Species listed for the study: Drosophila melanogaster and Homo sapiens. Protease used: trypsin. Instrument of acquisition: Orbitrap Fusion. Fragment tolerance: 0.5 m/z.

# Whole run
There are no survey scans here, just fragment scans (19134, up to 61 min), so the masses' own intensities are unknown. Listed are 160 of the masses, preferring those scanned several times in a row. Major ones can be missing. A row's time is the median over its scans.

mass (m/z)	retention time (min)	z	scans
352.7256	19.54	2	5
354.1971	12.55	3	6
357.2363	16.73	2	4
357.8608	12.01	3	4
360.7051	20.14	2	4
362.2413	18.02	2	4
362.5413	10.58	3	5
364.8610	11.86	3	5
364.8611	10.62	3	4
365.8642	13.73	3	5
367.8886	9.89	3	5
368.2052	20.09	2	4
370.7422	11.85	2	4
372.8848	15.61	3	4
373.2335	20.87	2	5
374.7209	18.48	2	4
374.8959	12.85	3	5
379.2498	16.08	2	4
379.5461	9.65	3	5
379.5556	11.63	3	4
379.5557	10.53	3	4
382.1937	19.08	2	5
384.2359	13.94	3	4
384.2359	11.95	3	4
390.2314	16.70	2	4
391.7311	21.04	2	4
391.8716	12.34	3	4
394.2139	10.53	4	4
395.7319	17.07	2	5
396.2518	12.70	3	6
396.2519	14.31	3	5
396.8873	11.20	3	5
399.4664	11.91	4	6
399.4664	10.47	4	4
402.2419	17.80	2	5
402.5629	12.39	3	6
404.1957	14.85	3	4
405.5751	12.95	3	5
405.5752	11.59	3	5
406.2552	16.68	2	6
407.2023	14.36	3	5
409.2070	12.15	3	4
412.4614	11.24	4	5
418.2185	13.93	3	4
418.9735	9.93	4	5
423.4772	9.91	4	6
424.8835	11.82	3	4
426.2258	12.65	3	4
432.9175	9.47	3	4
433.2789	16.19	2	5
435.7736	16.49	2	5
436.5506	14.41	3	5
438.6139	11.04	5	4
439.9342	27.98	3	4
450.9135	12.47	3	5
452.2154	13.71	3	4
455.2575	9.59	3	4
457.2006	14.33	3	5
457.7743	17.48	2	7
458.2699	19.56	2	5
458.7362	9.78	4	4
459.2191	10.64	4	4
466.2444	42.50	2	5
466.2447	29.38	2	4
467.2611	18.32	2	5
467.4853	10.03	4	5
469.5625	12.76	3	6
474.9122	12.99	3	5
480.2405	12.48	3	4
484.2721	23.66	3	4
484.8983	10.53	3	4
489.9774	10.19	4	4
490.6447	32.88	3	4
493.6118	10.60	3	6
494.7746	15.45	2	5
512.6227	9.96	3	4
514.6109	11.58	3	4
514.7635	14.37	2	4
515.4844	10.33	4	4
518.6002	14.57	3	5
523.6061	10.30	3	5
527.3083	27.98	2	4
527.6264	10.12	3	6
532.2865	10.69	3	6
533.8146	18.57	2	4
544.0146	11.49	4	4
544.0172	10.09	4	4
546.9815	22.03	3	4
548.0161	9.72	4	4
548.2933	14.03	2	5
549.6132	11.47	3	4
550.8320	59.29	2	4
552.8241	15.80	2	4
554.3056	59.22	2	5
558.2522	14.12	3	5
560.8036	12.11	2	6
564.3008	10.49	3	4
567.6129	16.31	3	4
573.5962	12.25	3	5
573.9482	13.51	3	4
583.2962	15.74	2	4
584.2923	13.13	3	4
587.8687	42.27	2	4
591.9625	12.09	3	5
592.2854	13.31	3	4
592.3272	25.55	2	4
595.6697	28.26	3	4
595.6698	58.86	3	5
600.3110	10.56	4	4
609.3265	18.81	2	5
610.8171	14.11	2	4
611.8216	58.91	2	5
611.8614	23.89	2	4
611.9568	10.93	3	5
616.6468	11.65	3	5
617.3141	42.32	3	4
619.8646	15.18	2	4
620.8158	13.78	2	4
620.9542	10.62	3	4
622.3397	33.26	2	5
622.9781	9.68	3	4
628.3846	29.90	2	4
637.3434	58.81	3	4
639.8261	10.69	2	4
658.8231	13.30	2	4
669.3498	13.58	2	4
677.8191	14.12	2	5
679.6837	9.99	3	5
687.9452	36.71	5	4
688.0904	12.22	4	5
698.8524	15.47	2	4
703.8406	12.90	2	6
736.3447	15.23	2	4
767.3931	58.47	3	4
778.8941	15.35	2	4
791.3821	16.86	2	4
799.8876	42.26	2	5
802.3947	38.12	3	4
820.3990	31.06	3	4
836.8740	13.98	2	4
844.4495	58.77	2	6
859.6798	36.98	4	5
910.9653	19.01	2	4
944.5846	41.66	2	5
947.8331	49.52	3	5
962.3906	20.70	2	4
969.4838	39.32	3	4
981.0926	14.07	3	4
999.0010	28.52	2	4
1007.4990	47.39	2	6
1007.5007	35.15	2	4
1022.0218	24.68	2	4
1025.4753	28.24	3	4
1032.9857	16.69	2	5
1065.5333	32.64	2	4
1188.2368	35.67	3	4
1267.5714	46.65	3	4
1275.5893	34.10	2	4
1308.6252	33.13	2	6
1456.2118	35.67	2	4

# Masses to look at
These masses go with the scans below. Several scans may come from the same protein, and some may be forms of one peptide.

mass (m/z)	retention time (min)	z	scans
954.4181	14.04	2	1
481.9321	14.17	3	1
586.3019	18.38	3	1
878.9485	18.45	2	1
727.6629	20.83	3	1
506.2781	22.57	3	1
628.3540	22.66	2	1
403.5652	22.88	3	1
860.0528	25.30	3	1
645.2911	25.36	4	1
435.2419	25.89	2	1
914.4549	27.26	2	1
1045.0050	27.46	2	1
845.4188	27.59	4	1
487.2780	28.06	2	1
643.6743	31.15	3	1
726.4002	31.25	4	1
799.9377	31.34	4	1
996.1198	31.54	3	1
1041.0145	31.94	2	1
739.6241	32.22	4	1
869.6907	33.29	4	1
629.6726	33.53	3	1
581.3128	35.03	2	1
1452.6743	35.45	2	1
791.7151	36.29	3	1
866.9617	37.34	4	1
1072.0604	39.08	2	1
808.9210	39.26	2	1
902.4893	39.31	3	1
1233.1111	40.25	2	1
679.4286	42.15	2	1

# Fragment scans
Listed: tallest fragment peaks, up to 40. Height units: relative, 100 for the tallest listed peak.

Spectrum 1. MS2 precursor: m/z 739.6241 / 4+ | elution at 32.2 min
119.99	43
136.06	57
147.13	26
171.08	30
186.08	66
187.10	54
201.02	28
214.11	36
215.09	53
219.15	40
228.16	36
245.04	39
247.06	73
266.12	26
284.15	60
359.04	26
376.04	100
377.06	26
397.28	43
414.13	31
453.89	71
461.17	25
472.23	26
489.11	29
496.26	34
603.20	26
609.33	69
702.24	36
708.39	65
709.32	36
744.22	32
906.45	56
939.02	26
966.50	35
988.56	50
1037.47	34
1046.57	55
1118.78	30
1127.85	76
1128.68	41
Matched peaks:
147.13 → y1+
284.15 → y2+
397.28 → y3+
496.26 → y4+
609.33 → y5+
708.39 → y6+
906.45 → y8+
453.89 → y8++
744.22 → y13++
939.02 → y16++
988.56 → y17++
1127.85 → y19++
247.06 → b2+
376.04 → b3+
489.11 → b4+
603.20 → b5+
702.24 → b6+
266.12 → y2-H2O+
359.04 → b3-NH3+
219.15 → a2+
461.17 → a4+
119.99 → imm F
136.06 → imm Y
377.06 → b3+ M+1
709.32 → y6+ M+1
Call: MDELNVYDVEFLHGC(cam)LNPTVIVIHK
Match probability: 0.99

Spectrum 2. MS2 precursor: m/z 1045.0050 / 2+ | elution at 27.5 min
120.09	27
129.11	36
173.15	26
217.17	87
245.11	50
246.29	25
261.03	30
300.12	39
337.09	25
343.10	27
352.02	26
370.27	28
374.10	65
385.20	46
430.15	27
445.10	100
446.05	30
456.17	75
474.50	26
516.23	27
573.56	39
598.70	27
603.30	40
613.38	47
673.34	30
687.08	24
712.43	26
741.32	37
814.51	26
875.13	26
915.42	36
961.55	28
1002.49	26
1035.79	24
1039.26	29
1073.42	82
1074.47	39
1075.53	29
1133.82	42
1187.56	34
Matched peaks:
343.10 → y3+
430.15 → y4+
673.34 → y6+
915.42 → y8+
245.11 → b2+
374.10 → b3+
445.10 → b4+
129.11 → y1-H2O+
217.17 → a2+
516.23 → a5+
1035.79 → precursor-H2O++
446.05 → b4+ M+1
Call: MLEAVGTEDDLLENESPVK
Match probability: 0.90

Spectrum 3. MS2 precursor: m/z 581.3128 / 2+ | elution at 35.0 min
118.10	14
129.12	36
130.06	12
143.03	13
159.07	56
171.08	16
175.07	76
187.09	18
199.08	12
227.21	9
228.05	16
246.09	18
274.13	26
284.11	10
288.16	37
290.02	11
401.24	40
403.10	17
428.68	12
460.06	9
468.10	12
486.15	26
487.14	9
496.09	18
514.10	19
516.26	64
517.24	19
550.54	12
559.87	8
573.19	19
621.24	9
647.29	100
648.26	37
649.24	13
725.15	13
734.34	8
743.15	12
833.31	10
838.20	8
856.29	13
Matched peaks:
118.10 → y1+
175.07 → y2+
288.16 → y3+
401.24 → y4+
171.08 → b2+
460.06 → b4+
573.19 → b5+
143.03 → a2+
Call: AVC(cam)ELSTLLGV
Match probability: 0.99

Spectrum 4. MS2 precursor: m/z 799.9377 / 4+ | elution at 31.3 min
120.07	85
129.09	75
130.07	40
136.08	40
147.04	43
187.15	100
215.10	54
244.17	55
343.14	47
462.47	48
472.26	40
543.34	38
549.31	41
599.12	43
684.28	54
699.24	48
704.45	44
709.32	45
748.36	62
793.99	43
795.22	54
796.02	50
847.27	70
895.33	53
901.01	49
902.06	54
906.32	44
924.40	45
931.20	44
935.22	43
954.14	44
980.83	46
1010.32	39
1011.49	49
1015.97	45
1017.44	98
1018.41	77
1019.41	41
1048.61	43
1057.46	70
Matched peaks: none made
Call: not identified

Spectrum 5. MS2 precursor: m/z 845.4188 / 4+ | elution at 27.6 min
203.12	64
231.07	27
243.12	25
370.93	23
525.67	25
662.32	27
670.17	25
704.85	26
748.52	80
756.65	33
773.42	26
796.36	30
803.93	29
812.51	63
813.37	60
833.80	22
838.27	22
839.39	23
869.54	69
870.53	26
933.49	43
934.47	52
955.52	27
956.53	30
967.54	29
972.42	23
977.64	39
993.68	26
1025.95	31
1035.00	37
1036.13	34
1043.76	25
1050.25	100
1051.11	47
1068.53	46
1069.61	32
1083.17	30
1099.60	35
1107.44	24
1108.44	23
Matched peaks:
796.36 → y7+
933.49 → y8+
1107.44 → y10+
748.52 → y14++
869.54 → y16++
977.64 → y18++
1035.00 → y19++
1099.60 → y20++
993.68 → y27+++
1050.25 → y29+++
1083.17 → y30+++
231.07 → b2+
955.52 → b9+
1068.53 → b10+
803.93 → y15-H2O++
203.12 → a2+
812.51 → b15-H2O++ or y15++
1069.61 → b10+ M+1
Call: MVGLLRPSTIIEDSELESSDVSSHTSFQSAR
Match probability: 0.99

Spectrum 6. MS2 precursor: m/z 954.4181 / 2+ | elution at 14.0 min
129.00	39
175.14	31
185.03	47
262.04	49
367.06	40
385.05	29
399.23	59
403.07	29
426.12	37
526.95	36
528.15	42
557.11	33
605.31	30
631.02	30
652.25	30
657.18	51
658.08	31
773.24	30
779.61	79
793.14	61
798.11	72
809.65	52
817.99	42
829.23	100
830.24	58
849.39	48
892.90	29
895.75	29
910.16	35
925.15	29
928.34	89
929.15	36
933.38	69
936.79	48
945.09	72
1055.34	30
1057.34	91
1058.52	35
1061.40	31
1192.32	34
Matched peaks:
175.14 → y1+
262.04 → y2+
399.23 → y3+
528.15 → y4+
657.18 → y5+
829.23 → y7+
928.34 → y8+
1057.34 → y9+
185.03 → b2+
1061.40 → b10-H2O+
945.09 → precursor-H2O++
830.24 → y7+ M+1
929.15 → y8+ M+1
1058.52 → y9+ M+1
Call: IAEDGTTYEVGDEEHSR
Match probability: 0.99

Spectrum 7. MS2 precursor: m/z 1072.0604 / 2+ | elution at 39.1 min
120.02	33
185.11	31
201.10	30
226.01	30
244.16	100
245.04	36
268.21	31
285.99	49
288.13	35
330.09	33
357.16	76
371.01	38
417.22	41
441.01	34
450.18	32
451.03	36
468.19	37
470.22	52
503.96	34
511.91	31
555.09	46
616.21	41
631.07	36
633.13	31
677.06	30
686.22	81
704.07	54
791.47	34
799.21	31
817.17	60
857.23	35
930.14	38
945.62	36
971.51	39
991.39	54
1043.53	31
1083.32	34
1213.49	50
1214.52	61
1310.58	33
Matched peaks:
244.16 → y2+
357.16 → y3+
470.22 → y4+
1213.49 → y12+
503.96 → b5+
704.07 → b7+
817.17 → b8+
930.14 → b9+
1214.52 → b12+
226.01 → y2-H2O+
285.99 → b3-H2O+
686.22 → b7-H2O+
799.21 → b8-H2O+
Call: SSEAESLIINGIDSAADLLPK
Match probability: 0.90

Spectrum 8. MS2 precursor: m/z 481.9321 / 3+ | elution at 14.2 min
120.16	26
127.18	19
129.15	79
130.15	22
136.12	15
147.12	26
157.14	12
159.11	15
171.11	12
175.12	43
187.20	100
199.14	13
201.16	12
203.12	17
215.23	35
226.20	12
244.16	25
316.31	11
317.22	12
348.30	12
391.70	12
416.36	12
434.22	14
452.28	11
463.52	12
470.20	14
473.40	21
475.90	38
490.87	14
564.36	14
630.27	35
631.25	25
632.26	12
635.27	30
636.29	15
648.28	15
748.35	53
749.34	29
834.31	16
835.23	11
Matched peaks:
147.12 → y1+
244.16 → y2+
187.20 → y3++
470.20 → y4+
348.30 → y6++
391.70 → y7++
490.87 → y9++
564.36 → y10++
317.22 → b3+
129.15 → y1-H2O+
226.20 → y2-H2O+
452.28 → y4-H2O+
199.14 → b2-NH3+
475.90 → precursor-H2O+++
120.16 → imm F
Call: QSTFVVSPKPEPK
Match probability: 0.99

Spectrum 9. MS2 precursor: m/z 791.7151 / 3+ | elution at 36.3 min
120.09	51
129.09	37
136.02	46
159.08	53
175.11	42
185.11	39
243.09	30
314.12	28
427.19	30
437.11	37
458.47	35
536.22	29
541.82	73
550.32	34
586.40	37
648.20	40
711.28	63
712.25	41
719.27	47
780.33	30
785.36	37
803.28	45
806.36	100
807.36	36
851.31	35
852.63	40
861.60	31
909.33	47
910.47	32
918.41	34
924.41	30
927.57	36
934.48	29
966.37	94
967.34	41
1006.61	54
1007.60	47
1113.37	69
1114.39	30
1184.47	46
Matched peaks:
175.11 → y1+
437.11 → y3+
550.32 → y4+
909.33 → y7+
966.37 → y8+
1113.37 → y9+
1184.47 → y10+
803.28 → b7+
243.09 → b2-NH3+
586.40 → b11-H2O++
120.09 → imm F
910.47 → y7+ M+1
967.34 → y8+ M+1
1114.39 → y9+ M+1
Call: VC(cam)DTTLLLTTAAFGDDEIFDR
Match probability: 0.90

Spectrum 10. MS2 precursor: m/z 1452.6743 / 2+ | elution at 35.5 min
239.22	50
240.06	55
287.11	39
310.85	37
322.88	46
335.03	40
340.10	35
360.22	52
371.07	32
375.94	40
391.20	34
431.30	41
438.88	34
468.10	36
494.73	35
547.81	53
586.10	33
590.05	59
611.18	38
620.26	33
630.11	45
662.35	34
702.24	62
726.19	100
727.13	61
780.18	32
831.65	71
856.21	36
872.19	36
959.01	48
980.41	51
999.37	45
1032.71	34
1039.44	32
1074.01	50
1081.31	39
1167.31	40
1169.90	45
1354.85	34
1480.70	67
Matched peaks:
335.03 → y3+
726.19 → y6+
1032.71 → b18++
611.18 → y5-H2O+
620.26 → b6-H2O+
727.13 → y6+ M+1
Call: HGGLC(cam)LVQTTDFFYPIVDDPYMMGK
Match probability: 0.60

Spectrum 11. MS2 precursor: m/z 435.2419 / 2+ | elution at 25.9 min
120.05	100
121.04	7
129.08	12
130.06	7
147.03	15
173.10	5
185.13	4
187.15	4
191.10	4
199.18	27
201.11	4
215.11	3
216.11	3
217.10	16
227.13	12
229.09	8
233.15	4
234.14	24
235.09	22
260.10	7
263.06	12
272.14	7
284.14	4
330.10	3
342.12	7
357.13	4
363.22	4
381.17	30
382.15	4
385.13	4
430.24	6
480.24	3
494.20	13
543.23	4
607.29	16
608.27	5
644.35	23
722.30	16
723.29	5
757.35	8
Matched peaks:
147.03 → y1+
234.14 → y2+
381.17 → y3+
494.20 → y4+
607.29 → y5+
722.30 → y6+
263.06 → b2+
723.29 → b6+
129.08 → y1-H2O+
216.11 → y2-H2O+
217.10 → y2-NH3+
363.22 → y3-H2O+
382.15 → y3+ M+1
Call: FDLIFSK
Match probability: 0.99

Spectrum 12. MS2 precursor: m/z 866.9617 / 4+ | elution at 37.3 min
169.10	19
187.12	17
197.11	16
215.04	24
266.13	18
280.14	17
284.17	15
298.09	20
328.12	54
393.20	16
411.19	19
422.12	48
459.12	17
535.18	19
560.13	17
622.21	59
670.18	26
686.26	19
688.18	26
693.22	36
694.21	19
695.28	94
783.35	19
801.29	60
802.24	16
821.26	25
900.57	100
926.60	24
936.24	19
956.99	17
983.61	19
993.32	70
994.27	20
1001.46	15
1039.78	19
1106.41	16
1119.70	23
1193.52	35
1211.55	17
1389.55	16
Matched peaks: none made
Call: no reliable match

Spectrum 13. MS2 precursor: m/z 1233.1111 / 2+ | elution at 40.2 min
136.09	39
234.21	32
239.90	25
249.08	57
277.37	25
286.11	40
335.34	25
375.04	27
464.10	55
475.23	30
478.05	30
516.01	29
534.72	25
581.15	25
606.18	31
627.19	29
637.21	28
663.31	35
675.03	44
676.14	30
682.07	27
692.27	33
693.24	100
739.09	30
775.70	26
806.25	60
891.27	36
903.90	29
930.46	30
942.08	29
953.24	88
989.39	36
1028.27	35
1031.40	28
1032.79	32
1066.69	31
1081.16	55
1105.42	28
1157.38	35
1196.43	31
Matched peaks:
234.21 → y2+
335.34 → y3+
464.10 → y4+
693.24 → y7+
806.25 → y8+
1066.69 → y10+
692.27 → b6+
1105.42 → b10+
249.08 → a2+
953.24 → y9+ or y17++
Call: YLLGNMDGQLYMLFLGTAETSK
Match probability: 0.90

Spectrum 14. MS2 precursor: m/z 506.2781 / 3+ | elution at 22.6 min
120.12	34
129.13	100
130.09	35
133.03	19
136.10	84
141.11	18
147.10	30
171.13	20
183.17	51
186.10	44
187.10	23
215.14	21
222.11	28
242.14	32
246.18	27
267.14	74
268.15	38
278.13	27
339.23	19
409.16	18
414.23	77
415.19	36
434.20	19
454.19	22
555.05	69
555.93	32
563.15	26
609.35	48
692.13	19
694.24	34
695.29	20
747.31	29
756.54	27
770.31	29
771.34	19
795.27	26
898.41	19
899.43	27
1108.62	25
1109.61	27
Matched peaks:
147.10 → y1+
434.20 → y3+
563.15 → y4+
694.24 → y5+
795.27 → y6+
339.23 → b3+
609.35 → b6+
129.13 → y1-H2O+
695.29 → y5+ M+1
Call: KPLNVGLTMEWTK
Match probability: 0.99

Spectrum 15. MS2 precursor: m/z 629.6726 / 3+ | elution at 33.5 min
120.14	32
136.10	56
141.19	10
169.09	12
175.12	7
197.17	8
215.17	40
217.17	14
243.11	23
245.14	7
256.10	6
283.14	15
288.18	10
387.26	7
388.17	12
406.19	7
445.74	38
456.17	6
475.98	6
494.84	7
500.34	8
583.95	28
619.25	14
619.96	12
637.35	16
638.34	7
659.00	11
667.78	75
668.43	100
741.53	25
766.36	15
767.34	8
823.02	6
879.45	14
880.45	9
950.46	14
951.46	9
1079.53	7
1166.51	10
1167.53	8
Matched peaks:
175.12 → y1+
288.18 → y2+
387.26 → y3+
500.34 → y4+
637.35 → y5+
766.36 → y6+
879.45 → y7+
950.46 → y8+
475.98 → y8++
1079.53 → y9+
1166.51 → y10+
583.95 → y10++
619.25 → y11++
667.78 → y12++
445.74 → y12+++
741.53 → y13++
494.84 → y13+++
823.02 → y14++
243.11 → b2+
406.19 → b3+
659.00 → y12-H2O++
388.17 → b3-H2O+
215.17 → a2+
120.14 → imm F
136.10 → imm Y
638.34 → y5+ M+1
767.34 → y6+ M+1
880.45 → y7+ M+1
951.46 → y8+ M+1
1167.53 → y10+ M+1
Call: ELYFPASEALEHLVLR
Match probability: 0.99

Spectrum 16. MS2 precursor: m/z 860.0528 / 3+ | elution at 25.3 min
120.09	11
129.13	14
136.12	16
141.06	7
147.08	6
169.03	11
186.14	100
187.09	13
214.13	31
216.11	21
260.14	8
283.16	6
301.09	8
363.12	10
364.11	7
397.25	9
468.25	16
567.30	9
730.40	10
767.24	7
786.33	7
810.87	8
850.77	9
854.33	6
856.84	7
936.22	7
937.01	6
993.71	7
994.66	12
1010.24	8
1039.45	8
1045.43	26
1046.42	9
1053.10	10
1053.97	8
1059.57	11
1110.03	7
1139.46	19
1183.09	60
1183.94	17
Matched peaks:
147.08 → y1+
260.14 → y2+
397.25 → y3+
468.25 → y4+
567.30 → y5+
730.40 → y6+
1045.43 → y9+
1059.57 → y17++
1139.46 → y18++
1183.09 → y19++
214.13 → b2+
301.09 → b3+
767.24 → b12++
129.13 → y1-H2O+
283.16 → b3-H2O+
186.14 → a2+
854.33 → precursor-H2O+++
120.09 → imm F
136.12 → imm Y
1046.42 → y9+ M+1
Call: NVSC(cam)MDC(cam)LKDFYGEEYVAHIK
Match probability: 0.99

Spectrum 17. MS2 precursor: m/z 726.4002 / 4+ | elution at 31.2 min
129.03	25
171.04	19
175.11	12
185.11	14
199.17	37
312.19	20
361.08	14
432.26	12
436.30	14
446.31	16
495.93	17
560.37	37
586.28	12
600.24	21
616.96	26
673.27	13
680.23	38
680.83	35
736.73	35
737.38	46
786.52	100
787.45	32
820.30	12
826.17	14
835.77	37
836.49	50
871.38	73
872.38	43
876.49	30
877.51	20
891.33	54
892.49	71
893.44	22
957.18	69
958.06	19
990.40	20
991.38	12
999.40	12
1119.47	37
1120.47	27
Matched peaks:
175.11 → y1+
586.28 → y5+
673.27 → y6+
871.38 → y8+
436.30 → y8++
999.40 → y9+
600.24 → y11++
680.23 → y12++
737.38 → y13++
786.52 → y14++
835.77 → y15++
892.49 → y16++
957.18 → y17++
171.04 → b2+
199.17 → b4++
820.30 → b8+
891.33 → b9+
446.31 → b9++
990.40 → b10+
495.93 → b10++
1119.47 → b11+
560.37 → b11++
616.96 → b12++
872.38 → y8+ M+1
991.38 → b10+ M+1
1120.47 → b11+ M+1
Call: GLLLHGDNAVELVVLC(cam)AEKPTSGLLQR
Match probability: 0.99

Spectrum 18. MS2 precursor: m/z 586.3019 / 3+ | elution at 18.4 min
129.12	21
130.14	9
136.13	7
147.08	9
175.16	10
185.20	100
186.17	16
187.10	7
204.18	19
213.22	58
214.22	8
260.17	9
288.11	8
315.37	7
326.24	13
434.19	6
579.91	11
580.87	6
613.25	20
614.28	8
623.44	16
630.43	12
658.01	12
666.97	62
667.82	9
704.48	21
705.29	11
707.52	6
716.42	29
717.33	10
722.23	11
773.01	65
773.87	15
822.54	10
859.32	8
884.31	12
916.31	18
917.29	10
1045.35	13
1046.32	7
Matched peaks:
147.08 → y1+
204.18 → y2+
434.19 → y4+
722.23 → y6+
859.32 → y7+
916.31 → y8+
1045.35 → y9+
579.91 → y10++
623.44 → y11++
666.97 → y12++
716.42 → y13++
773.01 → y14++
822.54 → y15++
213.22 → b2+
326.24 → b3+
129.12 → y1-H2O+
707.52 → y13-H2O++
185.20 → a2+
917.29 → y8+ M+1
1046.32 → y9+ M+1
Call: IVLVSSLEGHC(cam)QTEGK
Match probability: 0.99

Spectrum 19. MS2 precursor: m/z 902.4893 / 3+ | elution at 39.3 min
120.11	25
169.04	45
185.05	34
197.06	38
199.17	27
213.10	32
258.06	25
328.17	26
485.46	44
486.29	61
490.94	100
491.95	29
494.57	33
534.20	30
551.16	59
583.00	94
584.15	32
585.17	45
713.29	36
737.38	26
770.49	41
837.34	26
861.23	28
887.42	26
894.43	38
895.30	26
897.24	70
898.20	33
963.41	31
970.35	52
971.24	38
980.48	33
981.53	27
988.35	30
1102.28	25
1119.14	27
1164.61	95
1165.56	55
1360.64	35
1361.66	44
Matched peaks:
713.29 → y7+
770.49 → y8+
980.48 → y10+
490.94 → y10++
534.20 → y11++
1164.61 → y12+
583.00 → y12++
1360.64 → y14+
737.38 → y15++
887.42 → b8+
988.35 → b9+
1119.14 → b10+
328.17 → y3-NH3+
970.35 → b9-H2O+
1102.28 → b10-NH3+
971.24 → b9-H2O+ M+1
1165.56 → y12+ M+1
Call: QDNVETEATMLIPVPSPIGGVIVIGR
Match probability: 0.90

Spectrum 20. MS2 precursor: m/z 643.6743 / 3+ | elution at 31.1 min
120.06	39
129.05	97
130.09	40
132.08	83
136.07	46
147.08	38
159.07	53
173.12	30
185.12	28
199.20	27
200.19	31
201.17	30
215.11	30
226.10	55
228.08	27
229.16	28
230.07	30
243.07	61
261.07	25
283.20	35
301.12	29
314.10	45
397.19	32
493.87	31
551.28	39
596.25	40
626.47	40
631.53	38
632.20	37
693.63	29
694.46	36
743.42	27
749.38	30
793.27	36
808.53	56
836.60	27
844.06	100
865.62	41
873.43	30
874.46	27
Matched peaks:
147.08 → y1+
261.07 → y2+
631.53 → y5+
873.43 → y7+
493.87 → y8++
551.28 → y9++
693.63 → y11++
808.53 → y13++
844.06 → y14++
243.07 → b2+
314.10 → b3+
129.05 → y1-H2O+
743.42 → y6-NH3+
397.19 → b4-H2O+
215.11 → a2+
749.38 → y12-NH3++ or y12-H2O++
159.07 → imm W
Call: NQATQVWDILEKELNK
Match probability: 0.99

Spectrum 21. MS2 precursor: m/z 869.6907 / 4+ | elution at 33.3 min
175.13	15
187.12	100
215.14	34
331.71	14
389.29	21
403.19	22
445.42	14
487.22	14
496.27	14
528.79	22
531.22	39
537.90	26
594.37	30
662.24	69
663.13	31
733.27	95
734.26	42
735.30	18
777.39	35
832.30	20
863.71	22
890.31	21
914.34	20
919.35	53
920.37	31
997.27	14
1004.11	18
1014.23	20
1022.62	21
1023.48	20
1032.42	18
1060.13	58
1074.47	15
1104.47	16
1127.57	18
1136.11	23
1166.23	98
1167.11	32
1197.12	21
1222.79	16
Matched peaks:
175.13 → y1+
403.19 → y3+
531.22 → y4+
662.24 → y5+
331.71 → y5++
733.27 → y6+
832.30 → y7+
919.35 → y8+
1032.42 → y9+
914.34 → y16++
1136.11 → y20++
777.39 → b8+
389.29 → b8++
496.27 → b10++
1060.13 → b20++
1166.23 → b22++
1222.79 → b23++
1074.47 → b11-H2O+
663.13 → y5+ M+1
734.26 → y6+ M+1
920.37 → y8+ M+1
Call: HVGLAGNQLTTIESDLFAHNPDLLSVAMQNNR
Match probability: 0.99

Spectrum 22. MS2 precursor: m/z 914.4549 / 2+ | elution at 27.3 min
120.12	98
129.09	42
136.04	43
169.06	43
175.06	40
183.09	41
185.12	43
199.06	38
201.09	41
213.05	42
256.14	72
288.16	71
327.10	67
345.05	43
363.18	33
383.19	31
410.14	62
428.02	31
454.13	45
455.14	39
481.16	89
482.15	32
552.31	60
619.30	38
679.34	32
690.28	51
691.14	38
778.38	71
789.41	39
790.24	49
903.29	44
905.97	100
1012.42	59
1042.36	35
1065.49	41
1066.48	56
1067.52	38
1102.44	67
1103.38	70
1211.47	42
Matched peaks:
175.06 → y1+
619.30 → y6+
690.28 → y7+
789.41 → y8+
1065.49 → y10+
363.18 → b3+
199.06 → b2-NH3+
120.12 → imm F
136.04 → imm Y
Call: QSFPMTAYIVAGTQASR
Match probability: 0.90

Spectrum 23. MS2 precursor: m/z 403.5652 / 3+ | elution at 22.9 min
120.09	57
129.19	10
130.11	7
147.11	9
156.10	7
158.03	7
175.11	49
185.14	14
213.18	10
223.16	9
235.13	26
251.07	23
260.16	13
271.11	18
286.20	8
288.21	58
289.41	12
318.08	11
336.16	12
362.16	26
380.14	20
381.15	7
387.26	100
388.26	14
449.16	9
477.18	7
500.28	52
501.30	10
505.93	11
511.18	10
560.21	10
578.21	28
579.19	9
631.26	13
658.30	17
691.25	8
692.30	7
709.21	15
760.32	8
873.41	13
Matched peaks:
175.11 → y1+
288.21 → y2+
387.26 → y3+
500.28 → y4+
631.26 → y5+
760.32 → y6+
873.41 → y7+
505.93 → y8++
336.16 → b3+
449.16 → b4+
578.21 → b5+
709.21 → b6+
158.03 → y1-NH3+
271.11 → y2-NH3+
318.08 → b3-H2O+
560.21 → b5-H2O+
691.25 → b6-H2O+
388.26 → y3+ M+1
501.30 → y4+ M+1
579.19 → b5+ M+1
Call: TPHLEMLVLR
Match probability: 0.99

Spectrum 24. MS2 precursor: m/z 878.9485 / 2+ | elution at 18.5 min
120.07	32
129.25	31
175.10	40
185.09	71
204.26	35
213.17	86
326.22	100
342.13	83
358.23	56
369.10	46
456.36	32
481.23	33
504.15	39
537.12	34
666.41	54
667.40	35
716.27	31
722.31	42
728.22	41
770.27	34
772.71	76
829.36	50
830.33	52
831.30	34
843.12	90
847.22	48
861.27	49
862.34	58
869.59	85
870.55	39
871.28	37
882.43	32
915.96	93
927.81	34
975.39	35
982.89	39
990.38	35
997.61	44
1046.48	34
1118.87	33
Same neutral mass as scan 18, at another charge and at about the same time. Shared peaks include scan 18's b2+, b3+, y2+, y6+ and y13++.
Matched peaks:
204.26 → y2+
722.31 → y6+
716.27 → y13++
213.17 → b2+
326.22 → b3+
185.09 → a2+
Call: IVLVSSLEGHC(cam)QTEGK
Match probability: 0.90

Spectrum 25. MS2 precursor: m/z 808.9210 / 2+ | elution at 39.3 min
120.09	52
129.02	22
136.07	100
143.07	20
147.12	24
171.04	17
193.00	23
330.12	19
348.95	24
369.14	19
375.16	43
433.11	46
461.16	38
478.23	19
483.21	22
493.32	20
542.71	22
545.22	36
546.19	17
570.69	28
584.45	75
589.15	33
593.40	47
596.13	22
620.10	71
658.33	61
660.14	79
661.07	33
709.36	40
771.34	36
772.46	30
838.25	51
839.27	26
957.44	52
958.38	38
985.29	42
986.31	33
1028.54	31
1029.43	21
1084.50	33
Matched peaks:
147.12 → y1+
375.16 → y3+
545.22 → y5+
658.33 → y6+
771.34 → y7+
957.44 → y8+
1028.54 → y9+
461.16 → b4+
589.15 → b5+
660.14 → b6+
129.02 → y1-H2O+
433.11 → a4+
136.07 → imm Y
546.19 → y5+ M+1
661.07 → b6+ M+1
958.38 → y8+ M+1
1029.43 → y9+ M+1
Call: (pyro)-QEGYQAWIIGIVEK
Match probability: 0.99

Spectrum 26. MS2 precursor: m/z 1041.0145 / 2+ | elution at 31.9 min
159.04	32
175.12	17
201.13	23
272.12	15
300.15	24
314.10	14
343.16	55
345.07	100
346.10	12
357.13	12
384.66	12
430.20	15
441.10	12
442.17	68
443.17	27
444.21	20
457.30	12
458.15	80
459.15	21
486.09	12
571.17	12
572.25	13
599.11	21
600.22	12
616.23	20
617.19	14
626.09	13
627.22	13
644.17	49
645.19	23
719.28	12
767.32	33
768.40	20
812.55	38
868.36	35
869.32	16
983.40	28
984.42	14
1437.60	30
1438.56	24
Matched peaks:
175.12 → y1+
343.16 → y3+
442.17 → y4+
767.32 → y7+
868.36 → y8+
983.40 → y9+
1437.60 → y13+
719.28 → y13++
812.55 → y14++
345.07 → b3+
458.15 → b4+
644.17 → b5+
441.10 → b4-NH3+
626.09 → b5-H2O+
430.20 → a4+
616.23 → a5+
159.04 → imm W
443.17 → y4+ M+1
459.15 → b4+ M+1
645.19 → b5+ M+1
768.40 → y7+ M+1
869.32 → y8+ M+1
984.42 → y9+ M+1
1438.56 → y13+ M+1
Call: TDQLWPDEIDTPLDVPAR
Match probability: 0.99

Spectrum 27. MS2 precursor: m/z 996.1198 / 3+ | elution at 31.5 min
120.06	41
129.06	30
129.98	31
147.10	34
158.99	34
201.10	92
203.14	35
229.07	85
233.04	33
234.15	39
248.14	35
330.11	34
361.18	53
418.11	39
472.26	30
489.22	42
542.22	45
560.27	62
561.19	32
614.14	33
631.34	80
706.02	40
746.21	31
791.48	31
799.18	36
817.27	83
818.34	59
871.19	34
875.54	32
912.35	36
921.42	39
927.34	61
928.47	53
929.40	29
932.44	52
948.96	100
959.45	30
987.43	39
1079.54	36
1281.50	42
Matched peaks:
147.10 → y1+
248.14 → y2+
361.18 → y3+
489.22 → y4+
560.27 → y5+
631.34 → y6+
932.44 → y8+
1079.54 → y9+
1281.50 → y11+
921.42 → y17++
229.07 → b2+
330.11 → b3+
746.21 → b7+
817.27 → b8+
129.06 → y1-H2O+
542.22 → b5-H2O+
201.10 → a2+
120.06 → imm F
158.99 → imm W
Call: VETTEDAAAEETSNGVTSDFDWAAQLTK
Match probability: 0.99

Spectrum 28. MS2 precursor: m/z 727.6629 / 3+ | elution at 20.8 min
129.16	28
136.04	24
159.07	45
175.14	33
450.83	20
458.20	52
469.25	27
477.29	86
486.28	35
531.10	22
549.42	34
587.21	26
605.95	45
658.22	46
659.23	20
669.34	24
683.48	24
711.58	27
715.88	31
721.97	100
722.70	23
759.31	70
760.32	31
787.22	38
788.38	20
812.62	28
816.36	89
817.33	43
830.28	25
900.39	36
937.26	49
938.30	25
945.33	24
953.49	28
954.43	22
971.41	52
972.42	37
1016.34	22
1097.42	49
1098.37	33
Matched peaks:
175.14 → y1+
458.20 → y3+
587.21 → y4+
658.22 → y5+
759.31 → y6+
830.28 → y7+
945.33 → y8+
1016.34 → y9+
531.10 → b5+
937.26 → b8+
469.25 → b8++
711.58 → b13++
953.49 → y17-H2O++
721.97 → precursor-H2O+++
136.04 → imm Y
159.07 → imm W
659.23 → y5+ M+1
760.32 → y6+ M+1
938.30 → b8+ M+1
Call: KEASDYQDVEADATAEPWR
Match probability: 0.99

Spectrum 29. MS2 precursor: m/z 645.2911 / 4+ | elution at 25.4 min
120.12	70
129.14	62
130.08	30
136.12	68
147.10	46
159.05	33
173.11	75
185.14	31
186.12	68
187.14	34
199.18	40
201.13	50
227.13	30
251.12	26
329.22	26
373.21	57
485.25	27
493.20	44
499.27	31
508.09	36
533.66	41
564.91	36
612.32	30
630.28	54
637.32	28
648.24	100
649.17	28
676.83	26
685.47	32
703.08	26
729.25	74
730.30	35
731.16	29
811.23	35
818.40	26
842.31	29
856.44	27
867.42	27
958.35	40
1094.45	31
Matched peaks:
147.10 → y1+
199.18 → y3++
533.66 → y13+++
856.44 → y14++
867.42 → b7+
612.32 → b10++
129.14 → y1-H2O+
842.31 → y7-NH3+
676.83 → b11-H2O++
186.12 → a2+
485.25 → y12-H2O+++ or y12-NH3+++
120.12 → imm F
136.12 → imm Y
Call: NVSC(cam)MDC(cam)LKDFYGEEYVAHIK
Match probability: 0.90

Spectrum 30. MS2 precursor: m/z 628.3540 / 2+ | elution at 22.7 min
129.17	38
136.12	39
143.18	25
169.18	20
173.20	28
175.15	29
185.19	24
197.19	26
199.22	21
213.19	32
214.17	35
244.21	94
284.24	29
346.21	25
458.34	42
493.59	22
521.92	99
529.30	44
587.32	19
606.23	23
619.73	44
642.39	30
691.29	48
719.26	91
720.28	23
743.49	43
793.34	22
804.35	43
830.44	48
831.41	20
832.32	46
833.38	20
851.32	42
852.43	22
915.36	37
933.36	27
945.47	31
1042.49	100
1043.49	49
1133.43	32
Matched peaks:
175.15 → y1+
458.34 → y4+
529.30 → y5+
642.39 → y6+
743.49 → y7+
830.44 → y8+
945.47 → y9+
1042.49 → y10+
521.92 → y10++
214.17 → b2+
197.19 → b2-NH3+
619.73 → precursor-H2O++
831.41 → y8+ M+1
1043.49 → y10+ M+1
Call: VNPDSTLALVAR
Match probability: 0.99

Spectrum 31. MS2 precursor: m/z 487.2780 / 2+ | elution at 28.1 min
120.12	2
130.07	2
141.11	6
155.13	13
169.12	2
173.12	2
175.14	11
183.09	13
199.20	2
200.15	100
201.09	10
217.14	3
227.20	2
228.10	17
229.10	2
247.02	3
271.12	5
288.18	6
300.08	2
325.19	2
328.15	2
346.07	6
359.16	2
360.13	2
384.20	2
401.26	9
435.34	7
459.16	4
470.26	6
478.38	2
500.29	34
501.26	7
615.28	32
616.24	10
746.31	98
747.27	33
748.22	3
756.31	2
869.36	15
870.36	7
Matched peaks:
175.14 → y1+
288.18 → y2+
401.26 → y3+
500.29 → y4+
615.28 → y5+
746.31 → y6+
228.10 → b2+
359.16 → b3+
271.12 → y2-NH3+
384.20 → y3-NH3+
200.15 → a2+
501.26 → y4+ M+1
616.24 → y5+ M+1
747.27 → y6+ M+1
Call: NIMDVLIR
Match probability: 0.99

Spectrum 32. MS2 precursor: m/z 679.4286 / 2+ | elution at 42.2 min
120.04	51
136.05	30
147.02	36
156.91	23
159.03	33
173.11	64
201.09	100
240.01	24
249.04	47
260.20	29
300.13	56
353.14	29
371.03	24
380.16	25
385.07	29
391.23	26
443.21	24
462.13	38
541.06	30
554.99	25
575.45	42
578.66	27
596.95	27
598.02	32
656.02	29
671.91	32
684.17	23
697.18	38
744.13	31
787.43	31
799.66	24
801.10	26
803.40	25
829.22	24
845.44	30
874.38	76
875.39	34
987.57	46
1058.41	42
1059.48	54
Matched peaks:
147.02 → y1+
260.20 → y2+
391.23 → y3+
462.13 → y4+
575.45 → y5+
787.43 → y7+
874.38 → y8+
987.57 → y9+
1058.41 → y10+
201.09 → b2+
300.13 → b3+
371.03 → b4+
684.17 → b7+
353.14 → b4-H2O+
173.11 → a2+
875.39 → y8+ M+1
Call: SLVALSLVLAMLK
Match probability: 0.99

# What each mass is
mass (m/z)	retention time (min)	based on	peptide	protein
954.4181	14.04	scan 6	IAEDGTTYEVGDEEHSR	cDIP
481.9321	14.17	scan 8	QSTFVVSPKPEPK	sip2
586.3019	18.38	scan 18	IVLVSSLEGHC(cam)QTEGK	cDIP
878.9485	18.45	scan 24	IVLVSSLEGHC(cam)QTEGK	cDIP
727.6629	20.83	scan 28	KEASDYQDVEADATAEPWR	cpa
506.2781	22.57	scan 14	KPLNVGLTMEWTK	sip2
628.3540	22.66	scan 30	VNPDSTLALVAR	Tsr1
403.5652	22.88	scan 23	TPHLEMLVLR	cDIP
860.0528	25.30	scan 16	NVSC(cam)MDC(cam)LKDFYGEEYVAHIK	CG12909 protein (A0AP71)
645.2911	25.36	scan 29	NVSC(cam)MDC(cam)LKDFYGEEYVAHIK	CG12909 protein (A0AP71)
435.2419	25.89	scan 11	FDLIFSK	cDIP
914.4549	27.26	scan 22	QSFPMTAYIVAGTQASR	Glutamate-rich WD repeat-containing protein 1 (Q8SYL1)
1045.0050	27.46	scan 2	MLEAVGTEDDLLENESPVK	sip2
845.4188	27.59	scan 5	MVGLLRPSTIIEDSELESSDVSSHTSFQSAR	sip2
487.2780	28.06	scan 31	NIMDVLIR	cDIP
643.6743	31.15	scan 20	NQATQVWDILEKELNK	CG12909 protein (A0AP71)
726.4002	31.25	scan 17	GLLLHGDNAVELVVLC(cam)AEKPTSGLLQR	Zn72D
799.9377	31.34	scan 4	unknown	-
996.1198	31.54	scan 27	VETTEDAAAEETSNGVTSDFDWAAQLTK	CG12909 protein (A0AP71)
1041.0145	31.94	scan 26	TDQLWPDEIDTPLDVPAR	Tsr1
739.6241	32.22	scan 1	MDELNVYDVEFLHGC(cam)LNPTVIVIHK	pic
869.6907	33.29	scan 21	HVGLAGNQLTTIESDLFAHNPDLLSVAMQNNR	cDIP
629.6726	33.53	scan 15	ELYFPASEALEHLVLR	cDIP
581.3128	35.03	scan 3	AVC(cam)ELSTLLGV	MED15
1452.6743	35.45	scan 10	HGGLC(cam)LVQTTDFFYPIVDDPYMMGK (uncertain)	Sps1, if the peptide is right
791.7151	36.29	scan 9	VC(cam)DTTLLLTTAAFGDDEIFDR	Tsr1
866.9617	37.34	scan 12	unknown	-
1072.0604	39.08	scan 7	SSEAESLIINGIDSAADLLPK	sip2
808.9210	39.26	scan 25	(pyro)-QEGYQAWIIGIVEK	Sps1
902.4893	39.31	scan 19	QDNVETEATMLIPVPSPIGGVIVIGR	pic
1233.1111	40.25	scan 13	YLLGNMDGQLYMLFLGTAETSK	pic
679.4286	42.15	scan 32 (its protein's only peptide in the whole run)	SLVALSLVLAMLK	LD32453p (Q4QQB8) (rests on one peptide)

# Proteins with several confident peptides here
- Scans 1, 13 and 19: 3 peptides of DNA damage-binding protein 1 (pic, Q9XYZ5). These scans cover residues 159-183, 209-234 and 271-292 of its 1140 residues.
- Scans 2, 5, 7, 8 and 14: 5 peptides of LD08056p (sip2, Q7KTL5). These scans cover residues 145-163, 209-239, 410-422, 453-465 and 548-568 of its 657 residues.
- Scans 6, 11, 15, 18, 21, 23, 24 and 31: 7 peptides of Common Dpr-interacting protein (cDIP, Q9VDD5). These scans cover residues 39-54, 80-96, 217-248, 317-332, 368-377, 436-443 and 522-528 of its 554 residues.
- Scans 9, 26 and 30: 3 peptides of Pre-rRNA-processing protein TSR1 homolog (Tsr1, Q9VP47). These scans cover residues 155-175, 485-502 and 676-687 of its 814 residues.
- Scans 16, 20, 27 and 29: 3 peptides of CG12909 protein (CG12909, A0AP71). These scans cover residues 32-52, 135-150 and 190-217 of its 281 residues.